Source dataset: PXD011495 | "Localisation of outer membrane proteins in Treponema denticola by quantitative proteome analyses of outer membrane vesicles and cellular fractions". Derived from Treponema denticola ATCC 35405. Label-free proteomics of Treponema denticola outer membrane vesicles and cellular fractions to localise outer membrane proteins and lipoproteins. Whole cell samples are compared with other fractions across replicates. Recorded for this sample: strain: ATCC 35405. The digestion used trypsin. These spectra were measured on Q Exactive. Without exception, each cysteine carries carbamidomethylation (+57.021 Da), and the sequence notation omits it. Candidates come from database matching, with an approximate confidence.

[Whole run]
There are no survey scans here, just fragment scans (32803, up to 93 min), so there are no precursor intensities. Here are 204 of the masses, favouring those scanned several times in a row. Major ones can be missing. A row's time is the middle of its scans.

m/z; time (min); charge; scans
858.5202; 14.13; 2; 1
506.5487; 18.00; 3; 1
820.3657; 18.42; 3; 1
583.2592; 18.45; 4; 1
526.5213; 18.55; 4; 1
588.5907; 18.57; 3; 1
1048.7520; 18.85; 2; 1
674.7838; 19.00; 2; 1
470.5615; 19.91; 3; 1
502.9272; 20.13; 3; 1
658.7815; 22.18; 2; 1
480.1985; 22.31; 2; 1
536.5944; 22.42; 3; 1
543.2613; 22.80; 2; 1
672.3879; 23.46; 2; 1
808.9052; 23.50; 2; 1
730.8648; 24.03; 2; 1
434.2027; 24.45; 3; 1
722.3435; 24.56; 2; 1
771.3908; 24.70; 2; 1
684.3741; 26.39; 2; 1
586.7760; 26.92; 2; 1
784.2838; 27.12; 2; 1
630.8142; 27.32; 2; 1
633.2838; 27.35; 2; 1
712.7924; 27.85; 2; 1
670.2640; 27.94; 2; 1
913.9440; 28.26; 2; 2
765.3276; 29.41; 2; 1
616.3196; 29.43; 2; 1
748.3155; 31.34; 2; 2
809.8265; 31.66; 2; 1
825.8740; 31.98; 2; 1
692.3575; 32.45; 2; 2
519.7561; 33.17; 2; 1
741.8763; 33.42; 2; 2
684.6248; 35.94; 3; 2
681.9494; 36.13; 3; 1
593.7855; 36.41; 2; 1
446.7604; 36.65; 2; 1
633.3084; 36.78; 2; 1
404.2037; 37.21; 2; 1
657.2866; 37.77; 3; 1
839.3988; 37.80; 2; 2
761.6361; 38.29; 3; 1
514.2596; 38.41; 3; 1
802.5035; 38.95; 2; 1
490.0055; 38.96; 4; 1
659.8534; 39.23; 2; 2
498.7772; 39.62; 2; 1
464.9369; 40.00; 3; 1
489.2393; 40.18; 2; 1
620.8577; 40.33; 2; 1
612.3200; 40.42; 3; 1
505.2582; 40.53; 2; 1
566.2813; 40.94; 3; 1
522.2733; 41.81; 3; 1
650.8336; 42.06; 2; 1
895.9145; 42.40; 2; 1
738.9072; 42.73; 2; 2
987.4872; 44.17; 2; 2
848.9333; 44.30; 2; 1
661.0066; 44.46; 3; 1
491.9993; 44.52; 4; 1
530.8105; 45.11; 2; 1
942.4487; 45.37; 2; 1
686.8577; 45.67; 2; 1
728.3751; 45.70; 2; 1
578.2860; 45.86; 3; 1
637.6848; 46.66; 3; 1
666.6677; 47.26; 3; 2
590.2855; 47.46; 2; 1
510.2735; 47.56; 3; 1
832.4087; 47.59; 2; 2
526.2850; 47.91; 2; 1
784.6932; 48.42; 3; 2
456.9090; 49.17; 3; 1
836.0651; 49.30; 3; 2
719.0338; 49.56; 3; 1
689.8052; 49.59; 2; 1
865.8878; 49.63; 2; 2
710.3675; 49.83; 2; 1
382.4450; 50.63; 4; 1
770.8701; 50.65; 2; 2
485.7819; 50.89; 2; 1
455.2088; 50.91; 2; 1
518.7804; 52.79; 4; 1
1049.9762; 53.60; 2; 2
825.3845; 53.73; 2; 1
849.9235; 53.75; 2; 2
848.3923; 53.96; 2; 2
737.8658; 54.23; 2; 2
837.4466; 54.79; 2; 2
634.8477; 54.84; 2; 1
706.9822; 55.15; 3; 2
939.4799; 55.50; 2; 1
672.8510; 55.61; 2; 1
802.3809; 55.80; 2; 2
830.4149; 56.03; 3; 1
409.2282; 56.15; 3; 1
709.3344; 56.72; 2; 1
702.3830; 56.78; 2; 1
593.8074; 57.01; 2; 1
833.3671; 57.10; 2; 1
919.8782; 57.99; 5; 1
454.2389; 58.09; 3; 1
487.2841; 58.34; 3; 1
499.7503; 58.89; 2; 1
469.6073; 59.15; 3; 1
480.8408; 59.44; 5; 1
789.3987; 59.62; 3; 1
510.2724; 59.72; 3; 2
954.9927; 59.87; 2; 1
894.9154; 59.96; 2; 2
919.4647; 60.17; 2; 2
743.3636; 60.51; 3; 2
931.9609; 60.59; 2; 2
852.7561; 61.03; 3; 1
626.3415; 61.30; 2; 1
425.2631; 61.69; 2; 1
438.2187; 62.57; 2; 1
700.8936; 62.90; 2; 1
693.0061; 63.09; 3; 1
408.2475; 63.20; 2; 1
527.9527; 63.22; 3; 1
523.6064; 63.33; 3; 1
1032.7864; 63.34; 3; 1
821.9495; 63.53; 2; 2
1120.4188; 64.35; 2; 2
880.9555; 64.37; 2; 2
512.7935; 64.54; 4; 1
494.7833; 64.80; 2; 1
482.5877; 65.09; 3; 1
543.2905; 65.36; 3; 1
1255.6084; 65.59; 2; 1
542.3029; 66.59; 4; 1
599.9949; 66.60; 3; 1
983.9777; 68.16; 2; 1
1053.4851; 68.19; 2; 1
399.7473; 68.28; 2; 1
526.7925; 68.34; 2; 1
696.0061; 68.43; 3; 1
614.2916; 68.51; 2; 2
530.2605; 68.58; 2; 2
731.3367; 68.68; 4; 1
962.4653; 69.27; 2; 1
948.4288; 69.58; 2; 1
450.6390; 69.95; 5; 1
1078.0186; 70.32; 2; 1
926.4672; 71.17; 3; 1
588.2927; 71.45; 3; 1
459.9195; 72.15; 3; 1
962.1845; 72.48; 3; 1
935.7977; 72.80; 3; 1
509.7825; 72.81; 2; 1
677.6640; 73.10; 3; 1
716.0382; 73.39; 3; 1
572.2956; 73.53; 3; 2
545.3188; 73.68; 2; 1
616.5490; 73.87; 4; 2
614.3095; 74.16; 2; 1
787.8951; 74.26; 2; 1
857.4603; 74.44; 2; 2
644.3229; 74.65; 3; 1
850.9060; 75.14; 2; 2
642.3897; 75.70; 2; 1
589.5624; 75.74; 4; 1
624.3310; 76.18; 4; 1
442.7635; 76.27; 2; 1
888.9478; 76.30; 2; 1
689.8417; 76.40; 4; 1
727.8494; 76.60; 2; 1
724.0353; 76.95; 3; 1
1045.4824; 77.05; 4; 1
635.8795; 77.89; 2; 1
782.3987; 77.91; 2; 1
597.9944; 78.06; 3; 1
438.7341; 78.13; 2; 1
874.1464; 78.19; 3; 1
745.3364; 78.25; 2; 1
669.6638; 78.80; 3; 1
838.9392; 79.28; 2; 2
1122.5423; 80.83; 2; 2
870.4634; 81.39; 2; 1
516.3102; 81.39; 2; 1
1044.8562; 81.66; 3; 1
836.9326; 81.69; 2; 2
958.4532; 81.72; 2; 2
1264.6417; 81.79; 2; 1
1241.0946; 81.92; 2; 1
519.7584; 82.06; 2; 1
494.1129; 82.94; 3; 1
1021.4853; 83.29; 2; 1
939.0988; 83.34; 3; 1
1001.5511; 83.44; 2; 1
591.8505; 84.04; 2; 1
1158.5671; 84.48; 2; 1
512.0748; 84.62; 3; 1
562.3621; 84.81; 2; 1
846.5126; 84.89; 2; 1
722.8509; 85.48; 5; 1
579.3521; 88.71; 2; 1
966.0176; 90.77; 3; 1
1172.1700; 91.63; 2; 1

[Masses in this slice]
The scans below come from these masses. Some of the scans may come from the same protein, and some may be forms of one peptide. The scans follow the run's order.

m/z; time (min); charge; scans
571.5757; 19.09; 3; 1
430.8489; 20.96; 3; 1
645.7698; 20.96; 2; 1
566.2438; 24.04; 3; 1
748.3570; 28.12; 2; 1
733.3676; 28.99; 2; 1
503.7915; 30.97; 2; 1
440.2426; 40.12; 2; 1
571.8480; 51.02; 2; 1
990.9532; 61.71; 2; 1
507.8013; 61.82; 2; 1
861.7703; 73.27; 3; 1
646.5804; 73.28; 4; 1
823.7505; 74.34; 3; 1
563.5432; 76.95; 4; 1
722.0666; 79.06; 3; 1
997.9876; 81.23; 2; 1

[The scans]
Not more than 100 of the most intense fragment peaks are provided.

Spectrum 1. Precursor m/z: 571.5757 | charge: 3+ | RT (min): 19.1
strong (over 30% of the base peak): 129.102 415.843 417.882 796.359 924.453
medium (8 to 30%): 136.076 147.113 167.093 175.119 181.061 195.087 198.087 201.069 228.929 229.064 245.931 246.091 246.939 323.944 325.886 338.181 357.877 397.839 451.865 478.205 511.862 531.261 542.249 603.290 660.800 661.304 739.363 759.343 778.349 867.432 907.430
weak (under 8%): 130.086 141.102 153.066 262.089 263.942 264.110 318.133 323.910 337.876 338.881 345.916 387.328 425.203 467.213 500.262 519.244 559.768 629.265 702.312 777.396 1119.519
Assigned peaks: y9 at 924.453, y1-H2O at 129.102, y8 at 867.432, y12²⁺ at 603.290, y10²⁺ at 531.261, y9-NH3 at 907.430, Y immonium at 136.076, y13²⁺ isotope at 661.304, y1 at 147.113, b2 at 246.091, y13²⁺ at 660.800, b2-NH3 at 229.064, y1-NH3 at 130.086, y3 at 425.203, y11²⁺ at 559.768
Candidates, best first:
1. MNM[+15.9949]DSGHGGATGRYDK 0.95
Protein: Protease II (ptrB, Q73KS7)

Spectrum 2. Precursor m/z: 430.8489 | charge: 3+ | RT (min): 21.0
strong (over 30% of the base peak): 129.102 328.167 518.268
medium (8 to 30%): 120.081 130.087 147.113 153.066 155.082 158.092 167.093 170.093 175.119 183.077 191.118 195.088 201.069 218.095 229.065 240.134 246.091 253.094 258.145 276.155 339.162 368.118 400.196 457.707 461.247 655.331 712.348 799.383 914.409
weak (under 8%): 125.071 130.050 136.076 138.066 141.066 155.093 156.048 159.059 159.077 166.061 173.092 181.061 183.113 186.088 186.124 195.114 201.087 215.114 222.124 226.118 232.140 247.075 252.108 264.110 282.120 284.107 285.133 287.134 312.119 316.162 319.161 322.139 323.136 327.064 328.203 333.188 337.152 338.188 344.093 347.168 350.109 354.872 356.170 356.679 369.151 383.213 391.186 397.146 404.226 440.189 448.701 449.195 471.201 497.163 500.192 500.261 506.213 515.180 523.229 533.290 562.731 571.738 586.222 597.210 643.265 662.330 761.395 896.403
Assigned peaks: y6 at 518.268, y7²⁺ at 328.167, y1 at 175.119, AT-H2O internal at 155.082, y5 at 461.247, y7 at 655.331, b2-NH3 at 229.065, b2 at 246.091, y9 at 799.383, GH internal at 195.088, y10 at 914.409, y1-NH3 at 158.092, y9²⁺ at 400.196, y8 at 712.348, y10²⁺ at 457.707, GH-CO internal at 167.093, a2 at 218.095, AT internal at 173.092, y9-H2O²⁺ at 391.186, y3 at 333.188, y2 at 232.140, y2-NH3 at 215.114, y8²⁺ at 356.679, MD internal at 247.075, SGH-H2O internal at 264.110, y3-NH3 at 316.162, SGH internal at 282.120, y11²⁺ at 523.229, GGA internal at 186.088, TG-H2O internal at 141.066, y10-H2O²⁺ at 448.701, TG internal at 159.077, y4 at 404.226, y10-H2O at 896.403, y10-NH3²⁺ at 449.195, y6-H2O at 500.261, DSGH internal at 397.146, y7-H2O²⁺ at 319.161, GGAT internal at 287.134, y12-NH3²⁺ at 571.738, y5-H2O²⁺ at 222.124, GHG internal at 252.108
Candidates, best first:
1. MNMDSGHGGATGR 0.99
Protein: Protease II (ptrB, Q73KS7)

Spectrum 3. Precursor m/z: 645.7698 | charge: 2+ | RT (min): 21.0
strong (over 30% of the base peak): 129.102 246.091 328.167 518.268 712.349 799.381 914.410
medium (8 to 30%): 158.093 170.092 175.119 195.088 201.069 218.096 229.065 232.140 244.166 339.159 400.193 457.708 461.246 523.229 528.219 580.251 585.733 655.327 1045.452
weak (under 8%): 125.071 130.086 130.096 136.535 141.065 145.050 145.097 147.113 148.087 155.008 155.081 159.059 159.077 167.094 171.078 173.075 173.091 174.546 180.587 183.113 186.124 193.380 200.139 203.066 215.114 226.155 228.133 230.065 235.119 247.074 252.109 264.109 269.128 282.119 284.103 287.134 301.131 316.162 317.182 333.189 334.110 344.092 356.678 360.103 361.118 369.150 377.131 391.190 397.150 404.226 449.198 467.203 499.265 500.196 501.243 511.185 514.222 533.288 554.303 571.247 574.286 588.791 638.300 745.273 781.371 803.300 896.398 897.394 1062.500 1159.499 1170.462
The same neutral mass as scan 2, at another charge and at about the same time. The peaks in common include that scan's y7²⁺, y8, y8²⁺, y9, y9²⁺, y10, y10²⁺ and y11²⁺.
Assigned peaks: y6 at 518.268, b2 at 246.091, y9 at 799.381, y10 at 914.410, y7²⁺ at 328.167, y8 at 712.349, y7 at 655.327, y11 at 1045.452, y1 at 175.119, y5 at 461.246, b2-NH3 at 229.065, a2 at 218.096, y9²⁺ at 400.193, y10²⁺ at 457.708, y11²⁺ at 523.229, y1-NH3 at 158.093, y2 at 232.140, GH internal at 195.088, y12²⁺ at 580.251, y11-H2O²⁺ at 514.222, y3 at 333.189, NMD internal at 361.118, y8²⁺ at 356.678, y4 at 404.226, SGH internal at 282.119, y9-H2O²⁺ at 391.190, b3-NH3 at 360.103, y9-H2O at 781.371, y12 at 1159.499, b3 at 377.131, y10-H2O isotope at 897.394, y6-NH3 at 501.243, y10-NH3²⁺ at 449.198, y3-NH3 at 316.162, y10-H2O at 896.398, y2-NH3 at 215.114, GH-CO internal at 167.094, MD internal at 247.074, AT-CO internal at 145.097, GHG internal at 252.109, y12-H2O²⁺ at 571.247, SGH-H2O internal at 264.109, y7-NH3 at 638.300, DSGH internal at 397.150, AT internal at 173.091, GGAT internal at 287.134, DS internal at 203.066, AT-H2O internal at 155.081, TG internal at 159.077, b2-NH3 isotope at 230.065, TG-H2O internal at 141.065
Candidates, best first:
1. MNMDSGHGGATGR 0.99
Protein: Protease II (ptrB, Q73KS7)

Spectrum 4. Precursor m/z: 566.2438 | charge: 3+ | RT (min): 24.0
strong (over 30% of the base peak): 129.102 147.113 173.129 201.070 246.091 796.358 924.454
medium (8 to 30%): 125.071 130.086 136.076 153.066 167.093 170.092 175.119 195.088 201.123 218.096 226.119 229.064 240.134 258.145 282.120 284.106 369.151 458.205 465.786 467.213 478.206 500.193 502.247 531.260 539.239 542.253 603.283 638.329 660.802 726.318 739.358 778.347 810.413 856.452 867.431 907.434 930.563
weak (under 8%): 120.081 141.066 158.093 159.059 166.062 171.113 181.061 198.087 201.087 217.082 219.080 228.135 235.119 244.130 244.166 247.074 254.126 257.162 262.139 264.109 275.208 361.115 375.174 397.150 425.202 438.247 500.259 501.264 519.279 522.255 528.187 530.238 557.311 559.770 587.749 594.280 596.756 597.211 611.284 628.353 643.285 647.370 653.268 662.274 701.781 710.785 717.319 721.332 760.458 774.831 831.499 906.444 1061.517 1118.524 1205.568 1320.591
Against scan 1, the neutral mass is about 16.00 Da lighter. Recurring here: that scan's y1, y3, y8, y9, y10²⁺, y11²⁺, y12²⁺ and y13²⁺.
Assigned peaks: y1-H2O at 129.102, y9 at 924.454, b2 at 246.091, y1 at 147.113, y1-NH3 at 130.086, b2-NH3 at 229.064, y10²⁺ at 531.260, y8 at 867.431, Y immonium at 136.076, a2 at 218.096, y12²⁺ at 603.283, y9-NH3 at 907.434, y5 at 638.329, SGH internal at 282.120, y13²⁺ at 660.802, y14²⁺ at 726.318, y7 at 810.413, y11²⁺ at 559.770, y9-H2O at 906.444, y3 at 425.202, SGH-H2O internal at 264.109, y10-H2O²⁺ at 522.255, NMD internal at 361.115, y2-H2O at 244.130, y12 at 1205.568, y2 at 262.139, y11 at 1118.524, y14-H2O²⁺ at 717.319, y15-NH3²⁺ at 774.831, y10 at 1061.517, y12-H2O²⁺ at 594.280, y13 at 1320.591
Candidates, best first:
1. MNMDSGHGGATGRYDK 0.99
Protein: Protease II (ptrB, Q73KS7)

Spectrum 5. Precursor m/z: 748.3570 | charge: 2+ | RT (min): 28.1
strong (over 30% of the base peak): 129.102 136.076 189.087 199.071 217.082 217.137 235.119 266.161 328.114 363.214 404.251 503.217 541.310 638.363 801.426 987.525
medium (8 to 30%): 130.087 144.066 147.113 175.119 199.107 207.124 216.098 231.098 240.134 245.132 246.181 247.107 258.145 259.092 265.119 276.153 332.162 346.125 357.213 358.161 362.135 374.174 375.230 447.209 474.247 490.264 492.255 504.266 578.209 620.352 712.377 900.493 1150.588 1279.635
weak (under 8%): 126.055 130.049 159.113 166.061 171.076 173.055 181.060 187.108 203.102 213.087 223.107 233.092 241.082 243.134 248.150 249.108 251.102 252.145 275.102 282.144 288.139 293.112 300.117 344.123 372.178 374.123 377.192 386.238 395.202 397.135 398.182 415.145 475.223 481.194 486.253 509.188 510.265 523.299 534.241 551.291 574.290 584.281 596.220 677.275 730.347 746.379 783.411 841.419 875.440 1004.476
Assigned peaks: y5 at 638.363, b2-H2O at 199.071, b3-H2O at 328.114, y1-H2O at 129.102, PH internal at 235.119, Y immonium at 136.076, y8 at 987.525, PHK internal at 363.214, b2 at 217.082, a2 at 189.087, y3 at 404.251, HK internal at 266.161, y6 at 801.426, y4 at 541.310, b3 at 346.125, y9 at 1150.588, y1 at 147.113, PHKE internal at 492.255, y2-H2O at 258.145, TE internal at 231.098, y5-H2O at 620.352, y7 at 900.493, EY-CO internal at 265.119, PH-CO internal at 207.124, y1-NH3 at 130.087, y2 at 276.153, b5-H2O at 578.209, y10 at 1279.635, y6-H2O at 783.411, y3-H2O at 386.238, EY-H2O internal at 275.102, b4 at 509.188, y4-H2O at 523.299, EY internal at 293.112, TE-H2O internal at 213.087, YS-CO internal at 223.107, TE-CO internal at 203.102, HKE internal at 395.202, YPH internal at 398.182, YS internal at 251.102, HKE-H2O internal at 377.192, a4 at 481.194, SV internal at 187.108, b6-H2O at 677.275, SV-CO internal at 159.113, YS-H2O internal at 233.092, b5 at 596.220
Candidates, best first:
1. DTEYSVYPHKEK 0.99
Protein: Protease II (ptrB, Q73KS7)

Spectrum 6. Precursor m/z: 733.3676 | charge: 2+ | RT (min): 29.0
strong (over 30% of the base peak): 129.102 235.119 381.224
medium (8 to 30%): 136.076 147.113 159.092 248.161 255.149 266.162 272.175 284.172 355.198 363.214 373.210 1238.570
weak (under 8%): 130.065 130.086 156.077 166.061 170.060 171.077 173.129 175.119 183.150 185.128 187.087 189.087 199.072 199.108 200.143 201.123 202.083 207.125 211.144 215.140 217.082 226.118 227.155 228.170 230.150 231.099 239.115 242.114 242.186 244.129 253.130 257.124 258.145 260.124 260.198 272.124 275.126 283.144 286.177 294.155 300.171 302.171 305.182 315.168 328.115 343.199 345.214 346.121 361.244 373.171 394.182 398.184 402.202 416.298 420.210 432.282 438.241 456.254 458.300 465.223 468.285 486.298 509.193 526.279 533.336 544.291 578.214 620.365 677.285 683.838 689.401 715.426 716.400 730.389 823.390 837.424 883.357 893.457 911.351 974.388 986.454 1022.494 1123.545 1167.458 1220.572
Assigned peaks: y1-H2O at 129.102, y3 at 381.224, y2 at 284.172, y1 at 147.113, y2-H2O at 266.162, Y immonium at 136.076, y3-H2O at 363.214, y10 at 1238.570, y4 at 544.291, b2 at 228.170, y7 at 893.457, y1-NH3 at 130.086, b3 at 343.199, y6 at 730.389, y9 at 1123.545, y8 at 1022.494, y11²⁺ at 683.838, YPH internal at 398.184, b7 at 823.390, y10-H2O at 1220.572, b2-NH3 at 211.144, y4-H2O at 526.279
Candidates, best first:
1. VKDTEYSVYPHK 0.99
Protein: Protease II (ptrB, Q73KS7)

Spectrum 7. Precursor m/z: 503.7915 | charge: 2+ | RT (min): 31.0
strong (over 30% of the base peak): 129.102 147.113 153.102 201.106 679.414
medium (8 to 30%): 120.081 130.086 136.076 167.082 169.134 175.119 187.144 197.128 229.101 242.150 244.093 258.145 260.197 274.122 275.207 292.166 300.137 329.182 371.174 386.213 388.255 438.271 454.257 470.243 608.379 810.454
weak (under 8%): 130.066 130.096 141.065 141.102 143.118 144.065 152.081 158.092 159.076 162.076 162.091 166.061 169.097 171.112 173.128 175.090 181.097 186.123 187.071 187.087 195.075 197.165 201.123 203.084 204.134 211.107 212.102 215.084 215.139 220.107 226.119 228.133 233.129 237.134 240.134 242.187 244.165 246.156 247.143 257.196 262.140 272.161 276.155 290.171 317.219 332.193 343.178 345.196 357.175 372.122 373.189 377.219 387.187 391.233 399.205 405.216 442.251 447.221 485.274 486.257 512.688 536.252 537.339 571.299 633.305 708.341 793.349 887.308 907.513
Assigned peaks: y1-H2O at 129.102, y1 at 147.113, y6 at 679.414, y1-NH3 at 130.086, y7 at 810.454, Y immonium at 136.076, PMAA internal at 371.174, a2 at 169.134, y3 at 438.271, y2 at 275.207, y8²⁺ at 454.257, PMA internal at 300.137, b2 at 197.128, AAV internal at 242.150, MAA internal at 274.122, b5 at 470.243, y5 at 608.379, MAAV internal at 373.189, a5 at 442.251, y4 at 537.339, y8 at 907.513, AAVY internal at 405.216, y2-H2O at 257.196, PMAAVY internal at 633.305, b4 at 399.205, VYK internal at 391.233
Candidates, best first:
1. VPMAAVYKK 0.99
Protein: Protease II (ptrB, Q73KS7)

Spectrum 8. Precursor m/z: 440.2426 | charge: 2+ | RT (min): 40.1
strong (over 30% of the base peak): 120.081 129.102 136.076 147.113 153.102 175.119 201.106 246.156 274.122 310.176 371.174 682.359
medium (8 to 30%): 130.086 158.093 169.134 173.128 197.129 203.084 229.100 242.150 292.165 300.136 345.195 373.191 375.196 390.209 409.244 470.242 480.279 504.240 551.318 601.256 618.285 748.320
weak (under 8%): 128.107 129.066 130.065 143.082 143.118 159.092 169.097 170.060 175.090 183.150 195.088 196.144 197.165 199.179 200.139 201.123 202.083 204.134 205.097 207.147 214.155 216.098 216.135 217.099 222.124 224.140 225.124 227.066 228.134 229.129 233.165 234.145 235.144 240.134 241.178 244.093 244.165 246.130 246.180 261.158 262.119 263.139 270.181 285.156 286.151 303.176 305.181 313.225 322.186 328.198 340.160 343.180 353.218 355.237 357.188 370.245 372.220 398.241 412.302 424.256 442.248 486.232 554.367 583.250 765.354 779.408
Assigned peaks: y1-H2O at 129.102, y2 at 310.176, Y immonium at 136.076, PMAA internal at 371.174, y1 at 147.113, MAA internal at 274.122, y6 at 682.359, PMA internal at 300.136, y5 at 551.318, AAV internal at 242.150, y1-NH3 at 130.086, b2 at 197.129, a2 at 169.134, y7²⁺ at 390.209, b5 at 470.242, y3 at 409.244, y4 at 480.279, MAAV internal at 373.191, y2-H2O at 292.165, a5 at 442.248, y7 at 779.408
Candidates, best first:
1. VPMAAVYK selected as M+1 0.90
Protein: Protease II (ptrB, Q73KS7)

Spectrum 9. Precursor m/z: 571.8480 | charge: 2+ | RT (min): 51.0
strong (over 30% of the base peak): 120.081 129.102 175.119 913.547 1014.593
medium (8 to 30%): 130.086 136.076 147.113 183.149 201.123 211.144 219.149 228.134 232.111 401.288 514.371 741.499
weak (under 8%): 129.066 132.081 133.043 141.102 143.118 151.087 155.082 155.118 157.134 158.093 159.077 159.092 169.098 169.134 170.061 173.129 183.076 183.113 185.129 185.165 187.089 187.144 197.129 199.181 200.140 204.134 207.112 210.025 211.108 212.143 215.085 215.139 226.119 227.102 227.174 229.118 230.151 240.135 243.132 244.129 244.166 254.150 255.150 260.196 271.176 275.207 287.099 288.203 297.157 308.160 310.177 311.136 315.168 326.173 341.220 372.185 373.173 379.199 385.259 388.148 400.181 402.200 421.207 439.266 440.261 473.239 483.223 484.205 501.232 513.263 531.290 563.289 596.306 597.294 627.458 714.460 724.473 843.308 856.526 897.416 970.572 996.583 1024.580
Assigned peaks: y9 at 1014.593, y8 at 913.547, y1 at 175.119, y6 at 741.499, y4 at 514.371, y3 at 401.288, y2-NH3 at 271.176, y2 at 288.203, y1-NH3 at 158.093, y7 at 856.526, y5 at 627.458, y9-H2O at 996.583, b6²⁺ at 315.168, GDNI internal at 400.181, NIL internal at 341.220, TGDN internal at 388.148, GDN internal at 287.099, b4 at 402.200, y6-NH3 at 724.473, b2-H2O at 212.143, b2 at 230.151
Candidates, best first:
1. KTGDNILILR 0.99
Protein: Protease II (ptrB, Q73KS7)

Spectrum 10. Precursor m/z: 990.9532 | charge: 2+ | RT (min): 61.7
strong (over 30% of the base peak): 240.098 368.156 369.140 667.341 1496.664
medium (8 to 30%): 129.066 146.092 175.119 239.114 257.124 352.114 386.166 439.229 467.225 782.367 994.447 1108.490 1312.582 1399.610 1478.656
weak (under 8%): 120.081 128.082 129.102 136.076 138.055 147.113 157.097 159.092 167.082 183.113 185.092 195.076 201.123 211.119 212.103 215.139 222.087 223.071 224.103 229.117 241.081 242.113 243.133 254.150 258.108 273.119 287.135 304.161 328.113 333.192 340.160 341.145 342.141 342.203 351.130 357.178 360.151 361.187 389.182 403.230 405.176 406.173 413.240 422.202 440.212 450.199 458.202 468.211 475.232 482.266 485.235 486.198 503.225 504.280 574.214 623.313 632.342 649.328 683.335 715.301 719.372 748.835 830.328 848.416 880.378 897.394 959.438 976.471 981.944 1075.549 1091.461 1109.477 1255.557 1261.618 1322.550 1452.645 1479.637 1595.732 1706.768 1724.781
Assigned peaks: y13 at 1496.664, b2-NH3 at 240.098, y5 at 667.341, b3-NH3 at 369.140, b3-H2O at 368.156, y8 at 994.447, y6 at 782.367, b4-H2O at 467.225, b3 at 386.166, b2-H2O at 239.114, b2 at 257.124, y1 at 175.119, y9 at 1108.490, y11 at 1312.582, y12 at 1399.610, y13-H2O at 1478.656, y14 at 1595.732, NP internal at 212.103, TV internal at 201.123, EV internal at 229.117, y15 at 1724.781, PSGFN internal at 503.225, TV-H2O internal at 183.113, y13-NH3 at 1479.637, y10 at 1255.557, y4 at 504.280, y13²⁺ at 748.835, y3 at 403.230, y2 at 304.161, y9-NH3 at 1091.461, PSGF internal at 389.182, b4-NH3 at 468.211, PS-H2O internal at 167.082, PS internal at 185.092, PSG internal at 242.113, PSG-H2O internal at 224.103, b4 at 485.235, QE internal at 258.108, PS-CO internal at 157.097, precursor-H2O²⁺ at 981.944, PDD internal at 328.113, y7 at 897.394, y15-H2O at 1706.768, F immonium at 120.081, QEV internal at 357.178, Y immonium at 136.076, y2-NH3 at 287.135, y5-H2O at 649.328, SGFN internal at 406.173
Candidates, best first:
1. QQEVPSGFNPDDYTVER 0.99
Protein: Protease II (ptrB, Q73KS7)

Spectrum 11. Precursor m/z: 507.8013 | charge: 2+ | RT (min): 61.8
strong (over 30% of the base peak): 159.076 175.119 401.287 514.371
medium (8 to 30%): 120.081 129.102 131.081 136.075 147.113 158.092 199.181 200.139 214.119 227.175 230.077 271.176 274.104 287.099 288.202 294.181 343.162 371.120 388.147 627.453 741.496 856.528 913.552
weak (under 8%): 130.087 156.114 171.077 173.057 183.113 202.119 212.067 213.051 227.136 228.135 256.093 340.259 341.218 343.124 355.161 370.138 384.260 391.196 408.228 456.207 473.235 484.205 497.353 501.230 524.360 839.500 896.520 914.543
Relative to scan 9, the neutral mass is about 128.09 Da lighter. The peaks in common include that scan's y1, y2, y3, y4, y5, y6, y7 and y8. Moved by the same mass: that scan's b4 to 274.104 (b3 here).
Assigned peaks: y4 at 514.371, y1 at 175.119, y3 at 401.287, b2 at 159.076, y6 at 741.496, y5 at 627.453, a2 at 131.081, y2 at 288.202, y2-NH3 at 271.176, y7 at 856.528, b3 at 274.104, y8 at 913.552, IL-CO internal at 199.181, IL internal at 227.175, DN internal at 230.077, y1-NH3 at 158.092, b4 at 388.147, GDN internal at 287.099, b4-NH3 at 371.120, DNI internal at 343.162, NI-CO internal at 200.139, b3-H2O at 256.093, y8-NH3 at 896.520, y3-NH3 at 384.260, NIL internal at 341.218, b5 at 501.230, b5-NH3 at 484.205, y7-NH3 at 839.500, NI internal at 228.135, b4-H2O at 370.138, a5 at 473.235, GD internal at 173.057, ILI internal at 340.259
Candidates, best first:
1. TGDNILILR 0.99
Protein: Protease II (ptrB, Q73KS7)

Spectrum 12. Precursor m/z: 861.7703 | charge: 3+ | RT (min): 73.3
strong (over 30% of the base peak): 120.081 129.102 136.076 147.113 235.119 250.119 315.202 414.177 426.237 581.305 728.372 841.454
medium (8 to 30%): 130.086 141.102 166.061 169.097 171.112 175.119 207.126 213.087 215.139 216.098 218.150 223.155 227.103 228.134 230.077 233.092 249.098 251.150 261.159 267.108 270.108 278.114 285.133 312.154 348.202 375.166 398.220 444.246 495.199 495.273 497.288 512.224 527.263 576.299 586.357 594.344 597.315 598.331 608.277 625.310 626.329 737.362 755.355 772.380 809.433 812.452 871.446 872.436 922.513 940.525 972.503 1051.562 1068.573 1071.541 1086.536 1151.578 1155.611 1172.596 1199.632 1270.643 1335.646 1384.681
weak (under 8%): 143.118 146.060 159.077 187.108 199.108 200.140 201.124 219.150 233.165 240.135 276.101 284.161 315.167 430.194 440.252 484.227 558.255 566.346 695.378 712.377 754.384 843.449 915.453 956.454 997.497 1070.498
Assigned peaks: PH internal at 235.119, y3 at 315.202, Y immonium at 136.076, F immonium at 120.081, a2 at 250.119, y1-H2O at 129.102, y7 at 841.454, y6 at 728.372, y1 at 147.113, y4-H2O at 426.237, FHE internal at 414.177, y5 at 581.305, LFHE internal at 527.263, y8 at 940.525, b10 at 1086.536, HE internal at 267.108, b4 at 512.224, y4 at 444.246, SQ internal at 216.098, PHI internal at 348.202, b5 at 625.310, b7 at 871.446, HIF internal at 398.220, y1-NH3 at 130.086, y2 at 218.150, ND internal at 230.077, b2 at 278.114, a5 at 597.315, PHIFV internal at 594.344, y10 at 1155.611, b6 at 772.380, FH internal at 285.133, LN internal at 228.134, PHIF internal at 495.273, b6-NH3 at 755.355, HI-CO internal at 223.155, EP internal at 227.103, b3 at 375.166, PA-CO internal at 141.102, y11 at 1270.643, HI internal at 251.150, IF internal at 261.159, y12 at 1384.681, PA internal at 169.097, b8 at 972.503, y9-NH3 at 1051.562, HIFV internal at 497.288, y8-H2O at 922.513, y9 at 1068.573, HE-H2O internal at 249.098, b11 at 1199.632, b5-NH3 at 608.277, GL internal at 171.112, b4-NH3 at 495.199, y2-NH3 at 201.124, EP-CO internal at 199.108, SQV internal at 315.167, TG internal at 159.077, GL-CO internal at 143.118, y2-H2O at 200.140, IF-CO internal at 233.165, a4 at 484.227, a7 at 843.449, LNDS internal at 430.194
Candidates, best first:
1. NYPHIFVTGGLNDSQVLFHEPAK 0.99
Protein: Protease II (ptrB, Q73KS7)

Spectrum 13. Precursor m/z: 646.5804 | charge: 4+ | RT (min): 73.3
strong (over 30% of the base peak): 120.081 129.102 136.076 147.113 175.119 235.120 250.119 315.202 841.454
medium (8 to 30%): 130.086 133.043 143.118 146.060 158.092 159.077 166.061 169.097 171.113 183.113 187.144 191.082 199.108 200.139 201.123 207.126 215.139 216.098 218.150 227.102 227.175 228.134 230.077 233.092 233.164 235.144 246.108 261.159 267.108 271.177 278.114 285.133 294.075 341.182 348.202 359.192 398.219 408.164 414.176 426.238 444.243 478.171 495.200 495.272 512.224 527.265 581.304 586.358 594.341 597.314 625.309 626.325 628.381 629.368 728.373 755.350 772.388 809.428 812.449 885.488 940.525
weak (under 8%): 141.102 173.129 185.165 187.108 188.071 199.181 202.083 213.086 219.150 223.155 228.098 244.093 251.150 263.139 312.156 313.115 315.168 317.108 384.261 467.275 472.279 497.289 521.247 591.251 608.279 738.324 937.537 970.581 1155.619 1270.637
Same neutral mass as scan 12, at another charge and at about the same time. Shared peaks include that scan's y3, y4, y5, y6, y7, y8, y10 and y11.
Assigned peaks: Y immonium at 136.076, F immonium at 120.081, PH internal at 235.120, a2 at 250.119, y3 at 315.202, y1-H2O at 129.102, y1 at 147.113, y7 at 841.454, SQ internal at 216.098, y6 at 728.373, GL-CO internal at 143.118, y5 at 581.304, y1-NH3 at 130.086, ND internal at 230.077, FHE internal at 414.176, PHI internal at 348.202, HE internal at 267.108, y8 at 940.525, y4-H2O at 426.238, LN internal at 228.134, y2-NH3 at 201.123, b5 at 625.309, TG internal at 159.077, HIF internal at 398.219, y2-H2O at 200.139, b4 at 512.224, y2 at 218.150, PHIF internal at 495.272, PH-CO internal at 207.126, FH internal at 285.133, y4 at 444.243, b2 at 278.114, GL internal at 171.113, b6-NH3 at 755.350, a5 at 597.314, PA internal at 169.097, PHIFV internal at 594.341, IF internal at 261.159, EP internal at 227.102, EP-CO internal at 199.108, IF-CO internal at 233.164, b4-NH3 at 495.200, HI internal at 251.150, y10 at 1155.619, PA-CO internal at 141.102, y11 at 1270.637, ND-CO internal at 202.083, b5-NH3 at 608.279, HI-CO internal at 223.155, NDS internal at 317.108, HIFV internal at 497.289, SQV internal at 315.168
Candidates, best first:
1. NYPHIFVTGGLNDSQVLFHEPAK 0.99
Protein: Protease II (ptrB, Q73KS7)

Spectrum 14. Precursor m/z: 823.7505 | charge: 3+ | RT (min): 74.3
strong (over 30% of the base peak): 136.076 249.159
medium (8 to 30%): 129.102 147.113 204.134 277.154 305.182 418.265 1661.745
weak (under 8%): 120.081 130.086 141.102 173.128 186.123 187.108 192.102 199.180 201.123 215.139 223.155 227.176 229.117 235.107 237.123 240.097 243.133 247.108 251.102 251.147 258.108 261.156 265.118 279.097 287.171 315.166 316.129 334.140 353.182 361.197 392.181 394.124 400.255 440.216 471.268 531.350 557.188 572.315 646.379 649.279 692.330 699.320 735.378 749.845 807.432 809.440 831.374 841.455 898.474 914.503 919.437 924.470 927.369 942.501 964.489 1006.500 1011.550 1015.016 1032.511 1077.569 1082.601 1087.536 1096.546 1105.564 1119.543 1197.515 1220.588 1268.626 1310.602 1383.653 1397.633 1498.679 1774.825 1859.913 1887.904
Assigned peaks: Y immonium at 136.076, a2 at 249.159, y3 at 305.182, y2 at 204.134, b2 at 277.154, y1-H2O at 129.102, y4 at 418.265, y1 at 147.113, YD internal at 279.097, YT-CO internal at 237.123, y1-NH3 at 130.086, y5 at 531.350, YT internal at 265.118, y2-H2O at 186.123, YDYD internal at 557.188, DYD internal at 394.124, y7 at 809.440, LT internal at 215.139, YD-CO internal at 251.102, y19²⁺ at 1096.546, y4-H2O at 400.255, y4-NH3²⁺ at 201.123, y9 at 1087.536, y3-H2O at 287.171, y6 at 646.379, YT-H2O internal at 247.108, y18²⁺ at 1015.016, y2-NH3 at 187.108, DI internal at 229.117, y18-NH3²⁺ at 1006.500, y17²⁺ at 964.489, y8 at 924.470, SLN internal at 315.166, YDI internal at 392.181, b3 at 440.216, PSSVYD internal at 649.279, IL-CO internal at 199.180, SLNR internal at 471.268, IL internal at 227.176
Candidates, best first:
1. YIYTSLNRPSSVYDYDILTGK selected as M+1 0.99
Protein: Protease II (ptrB, Q73KS7)

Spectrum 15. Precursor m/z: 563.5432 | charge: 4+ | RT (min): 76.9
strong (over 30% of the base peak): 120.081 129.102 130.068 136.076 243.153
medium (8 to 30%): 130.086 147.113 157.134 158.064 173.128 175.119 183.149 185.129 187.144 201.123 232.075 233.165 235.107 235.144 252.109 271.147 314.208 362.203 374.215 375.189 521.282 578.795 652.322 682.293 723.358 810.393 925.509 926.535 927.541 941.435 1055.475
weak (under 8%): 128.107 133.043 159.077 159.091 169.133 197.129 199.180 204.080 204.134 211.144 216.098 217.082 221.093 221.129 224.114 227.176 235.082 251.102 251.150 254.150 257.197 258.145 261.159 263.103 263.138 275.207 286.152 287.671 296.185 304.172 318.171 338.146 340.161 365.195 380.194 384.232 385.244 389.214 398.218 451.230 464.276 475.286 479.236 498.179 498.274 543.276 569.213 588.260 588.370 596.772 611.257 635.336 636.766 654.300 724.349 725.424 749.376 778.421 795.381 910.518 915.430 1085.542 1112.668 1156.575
Assigned peaks: F immonium at 120.081, b2²⁺ at 129.102, y1 at 147.113, y1-NH3 at 130.086, y3 at 362.203, LIS internal at 314.208, y10²⁺ at 578.795, y8 at 925.509, y9²⁺ at 543.276, AEHL internal at 451.230, y4 at 475.286, y11²⁺ at 635.336, y9 at 1085.542, y6 at 725.424, y2-NH3 at 258.145, y10 at 1156.575, EHL internal at 380.194, y5 at 588.370, CAEH internal at 498.179, AEH internal at 338.146, b2 at 257.197, C(cam) immonium at 133.043
Candidates, best first:
1. KKNTFTDFIACAEHLISQK 0.99
Protein: Protease II (ptrB, Q73KS7)

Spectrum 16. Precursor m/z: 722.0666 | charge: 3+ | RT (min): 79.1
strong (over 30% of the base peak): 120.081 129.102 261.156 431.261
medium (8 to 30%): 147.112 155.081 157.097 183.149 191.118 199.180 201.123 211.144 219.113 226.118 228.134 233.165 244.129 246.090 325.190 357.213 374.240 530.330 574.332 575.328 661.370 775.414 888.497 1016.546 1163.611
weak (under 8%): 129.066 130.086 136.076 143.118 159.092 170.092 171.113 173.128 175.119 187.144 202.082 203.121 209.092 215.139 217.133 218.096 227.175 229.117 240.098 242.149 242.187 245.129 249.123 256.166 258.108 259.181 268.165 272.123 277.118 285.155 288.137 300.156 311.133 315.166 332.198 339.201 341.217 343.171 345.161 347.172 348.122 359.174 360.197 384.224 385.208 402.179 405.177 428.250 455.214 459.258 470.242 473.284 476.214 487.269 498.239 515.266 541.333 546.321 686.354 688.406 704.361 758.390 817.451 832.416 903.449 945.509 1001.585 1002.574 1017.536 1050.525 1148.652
Assigned peaks: F immonium at 120.081, y1-H2O at 129.102, y4 at 431.261, y2 at 261.156, y8 at 888.497, y7 at 775.414, y5 at 530.330, LN internal at 228.134, y2-NH3 at 244.129, y1 at 147.112, y6 at 661.370, AF-CO internal at 191.118, b9 at 1016.546, y3 at 374.240, b3 at 357.213, AF internal at 219.113, IL-CO internal at 199.180, DI-CO internal at 201.123, VG internal at 157.097, NM internal at 246.090, b10 at 1163.611, NMVG internal at 402.179, b5 at 541.333, b6 at 688.406, DI internal at 229.117, LNM internal at 359.174, y9 at 1001.585, EQ-H2O internal at 240.098, FE internal at 277.118, b7 at 817.451, KDIA internal at 428.250, DIA internal at 300.156, NMV internal at 345.161, y1-NH3 at 130.086, y7-NH3 at 758.390, AFEQ internal at 476.214, GI-CO internal at 143.118, EQ internal at 258.108, QAF internal at 347.172, ILN internal at 341.217, FEQ internal at 405.177, FE-CO internal at 249.123, IL internal at 227.175, NM-CO internal at 218.096, GI internal at 171.113, b2 at 242.187, VGIN internal at 384.224, IAF internal at 332.198, y10 at 1148.652, GIN internal at 285.155, MVG internal at 288.137, y18-NH3²⁺ at 1017.536, b8 at 945.509, b3-H2O at 339.201
Candidates, best first:
1. IKDIAFEQAFILNMVGINK 0.99
Protein: Protease II (ptrB, Q73KS7)

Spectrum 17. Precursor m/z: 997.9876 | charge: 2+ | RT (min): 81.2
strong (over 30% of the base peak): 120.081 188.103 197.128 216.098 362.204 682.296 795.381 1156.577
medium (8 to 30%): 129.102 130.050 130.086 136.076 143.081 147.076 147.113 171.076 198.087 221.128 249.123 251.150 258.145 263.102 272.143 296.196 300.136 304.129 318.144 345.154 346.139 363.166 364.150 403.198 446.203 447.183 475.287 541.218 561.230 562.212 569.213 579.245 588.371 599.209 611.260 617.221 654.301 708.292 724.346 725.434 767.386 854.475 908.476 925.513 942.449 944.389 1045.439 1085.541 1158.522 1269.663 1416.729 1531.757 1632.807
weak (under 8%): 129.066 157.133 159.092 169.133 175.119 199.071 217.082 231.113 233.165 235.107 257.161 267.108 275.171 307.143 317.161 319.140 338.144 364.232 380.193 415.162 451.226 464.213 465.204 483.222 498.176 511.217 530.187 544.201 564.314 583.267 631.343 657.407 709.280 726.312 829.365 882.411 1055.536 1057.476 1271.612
Compared with scan 15, the neutral mass is about 256.18 Da lighter. Shared peaks include that scan's y1, y3, y4, y5, y6, y8, y9 and y10.
Assigned peaks: F immonium at 120.081, b2 at 216.098, y10 at 1156.577, y3 at 362.204, a2 at 188.103, b2-H2O at 198.087, y1-H2O at 129.102, FTD internal at 364.150, y6 at 725.434, b3-H2O at 345.154, y9 at 1085.541, y11 at 1269.663, b3 at 363.166, y1 at 147.113, y4 at 475.287, TF internal at 249.123, y5 at 588.371, b3-NH3 at 346.139, y2-NH3 at 258.145, y8 at 925.513, y12 at 1416.729, TF-CO internal at 221.128, b5-H2O at 561.230, y14 at 1632.807, y13 at 1531.757, b4-NH3 at 447.183, b5 at 579.245, DF internal at 263.102, y1-NH3 at 130.086, b6-H2O at 708.292, HL internal at 251.150, y7 at 854.475, b5-NH3 at 562.212, y8-NH3 at 908.476, b4-H2O at 446.203, CAEH internal at 498.176, EHL internal at 380.193, b6-NH3 at 709.280, b2-NH3 at 199.071, b4 at 464.213, HLI internal at 364.232, DF-CO internal at 235.107, TF-H2O internal at 231.113, y2 at 275.171, b6 at 726.312, EH internal at 267.108, FTDF internal at 511.217, AEH internal at 338.144, TD internal at 217.082, y2-H2O at 257.161
Candidates, best first:
1. NTFTDFIACAEHLISQK 0.99
Protein: Protease II (ptrB, Q73KS7)

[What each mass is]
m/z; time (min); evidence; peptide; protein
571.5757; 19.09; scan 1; MNM[+15.9949]DSGHGGATGRYDK; ptrB
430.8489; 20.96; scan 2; MNMDSGHGGATGR; ptrB
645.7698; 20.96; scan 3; MNMDSGHGGATGR; ptrB
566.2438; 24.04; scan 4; MNMDSGHGGATGRYDK; ptrB
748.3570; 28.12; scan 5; DTEYSVYPHKEK; ptrB
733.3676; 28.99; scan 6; VKDTEYSVYPHK; ptrB
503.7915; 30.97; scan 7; VPMAAVYKK; ptrB
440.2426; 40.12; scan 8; VPMAAVYK selected as M+1; ptrB
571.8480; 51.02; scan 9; KTGDNILILR; ptrB
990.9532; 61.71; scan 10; QQEVPSGFNPDDYTVER; ptrB
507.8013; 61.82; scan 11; TGDNILILR; ptrB
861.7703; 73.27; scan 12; NYPHIFVTGGLNDSQVLFHEPAK; ptrB
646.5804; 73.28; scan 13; NYPHIFVTGGLNDSQVLFHEPAK; ptrB
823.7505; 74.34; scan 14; YIYTSLNRPSSVYDYDILTGK selected as M+1; ptrB
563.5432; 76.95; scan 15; KKNTFTDFIACAEHLISQK; ptrB
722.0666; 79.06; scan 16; IKDIAFEQAFILNMVGINK; ptrB
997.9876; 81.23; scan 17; NTFTDFIACAEHLISQK; ptrB

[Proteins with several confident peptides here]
- Scans 1, 2, 3, 4, 5, 6, 7, 8, 9, 10, 11, 12, 13, 14, 15, 16 and 17: 14 peptides of Protease II (ptrB, Q73KS7). These scans cover residues 268-281, 381-401, 407-423, 434-442, 506-524, 610-632 and 641-685 of its 685 residues.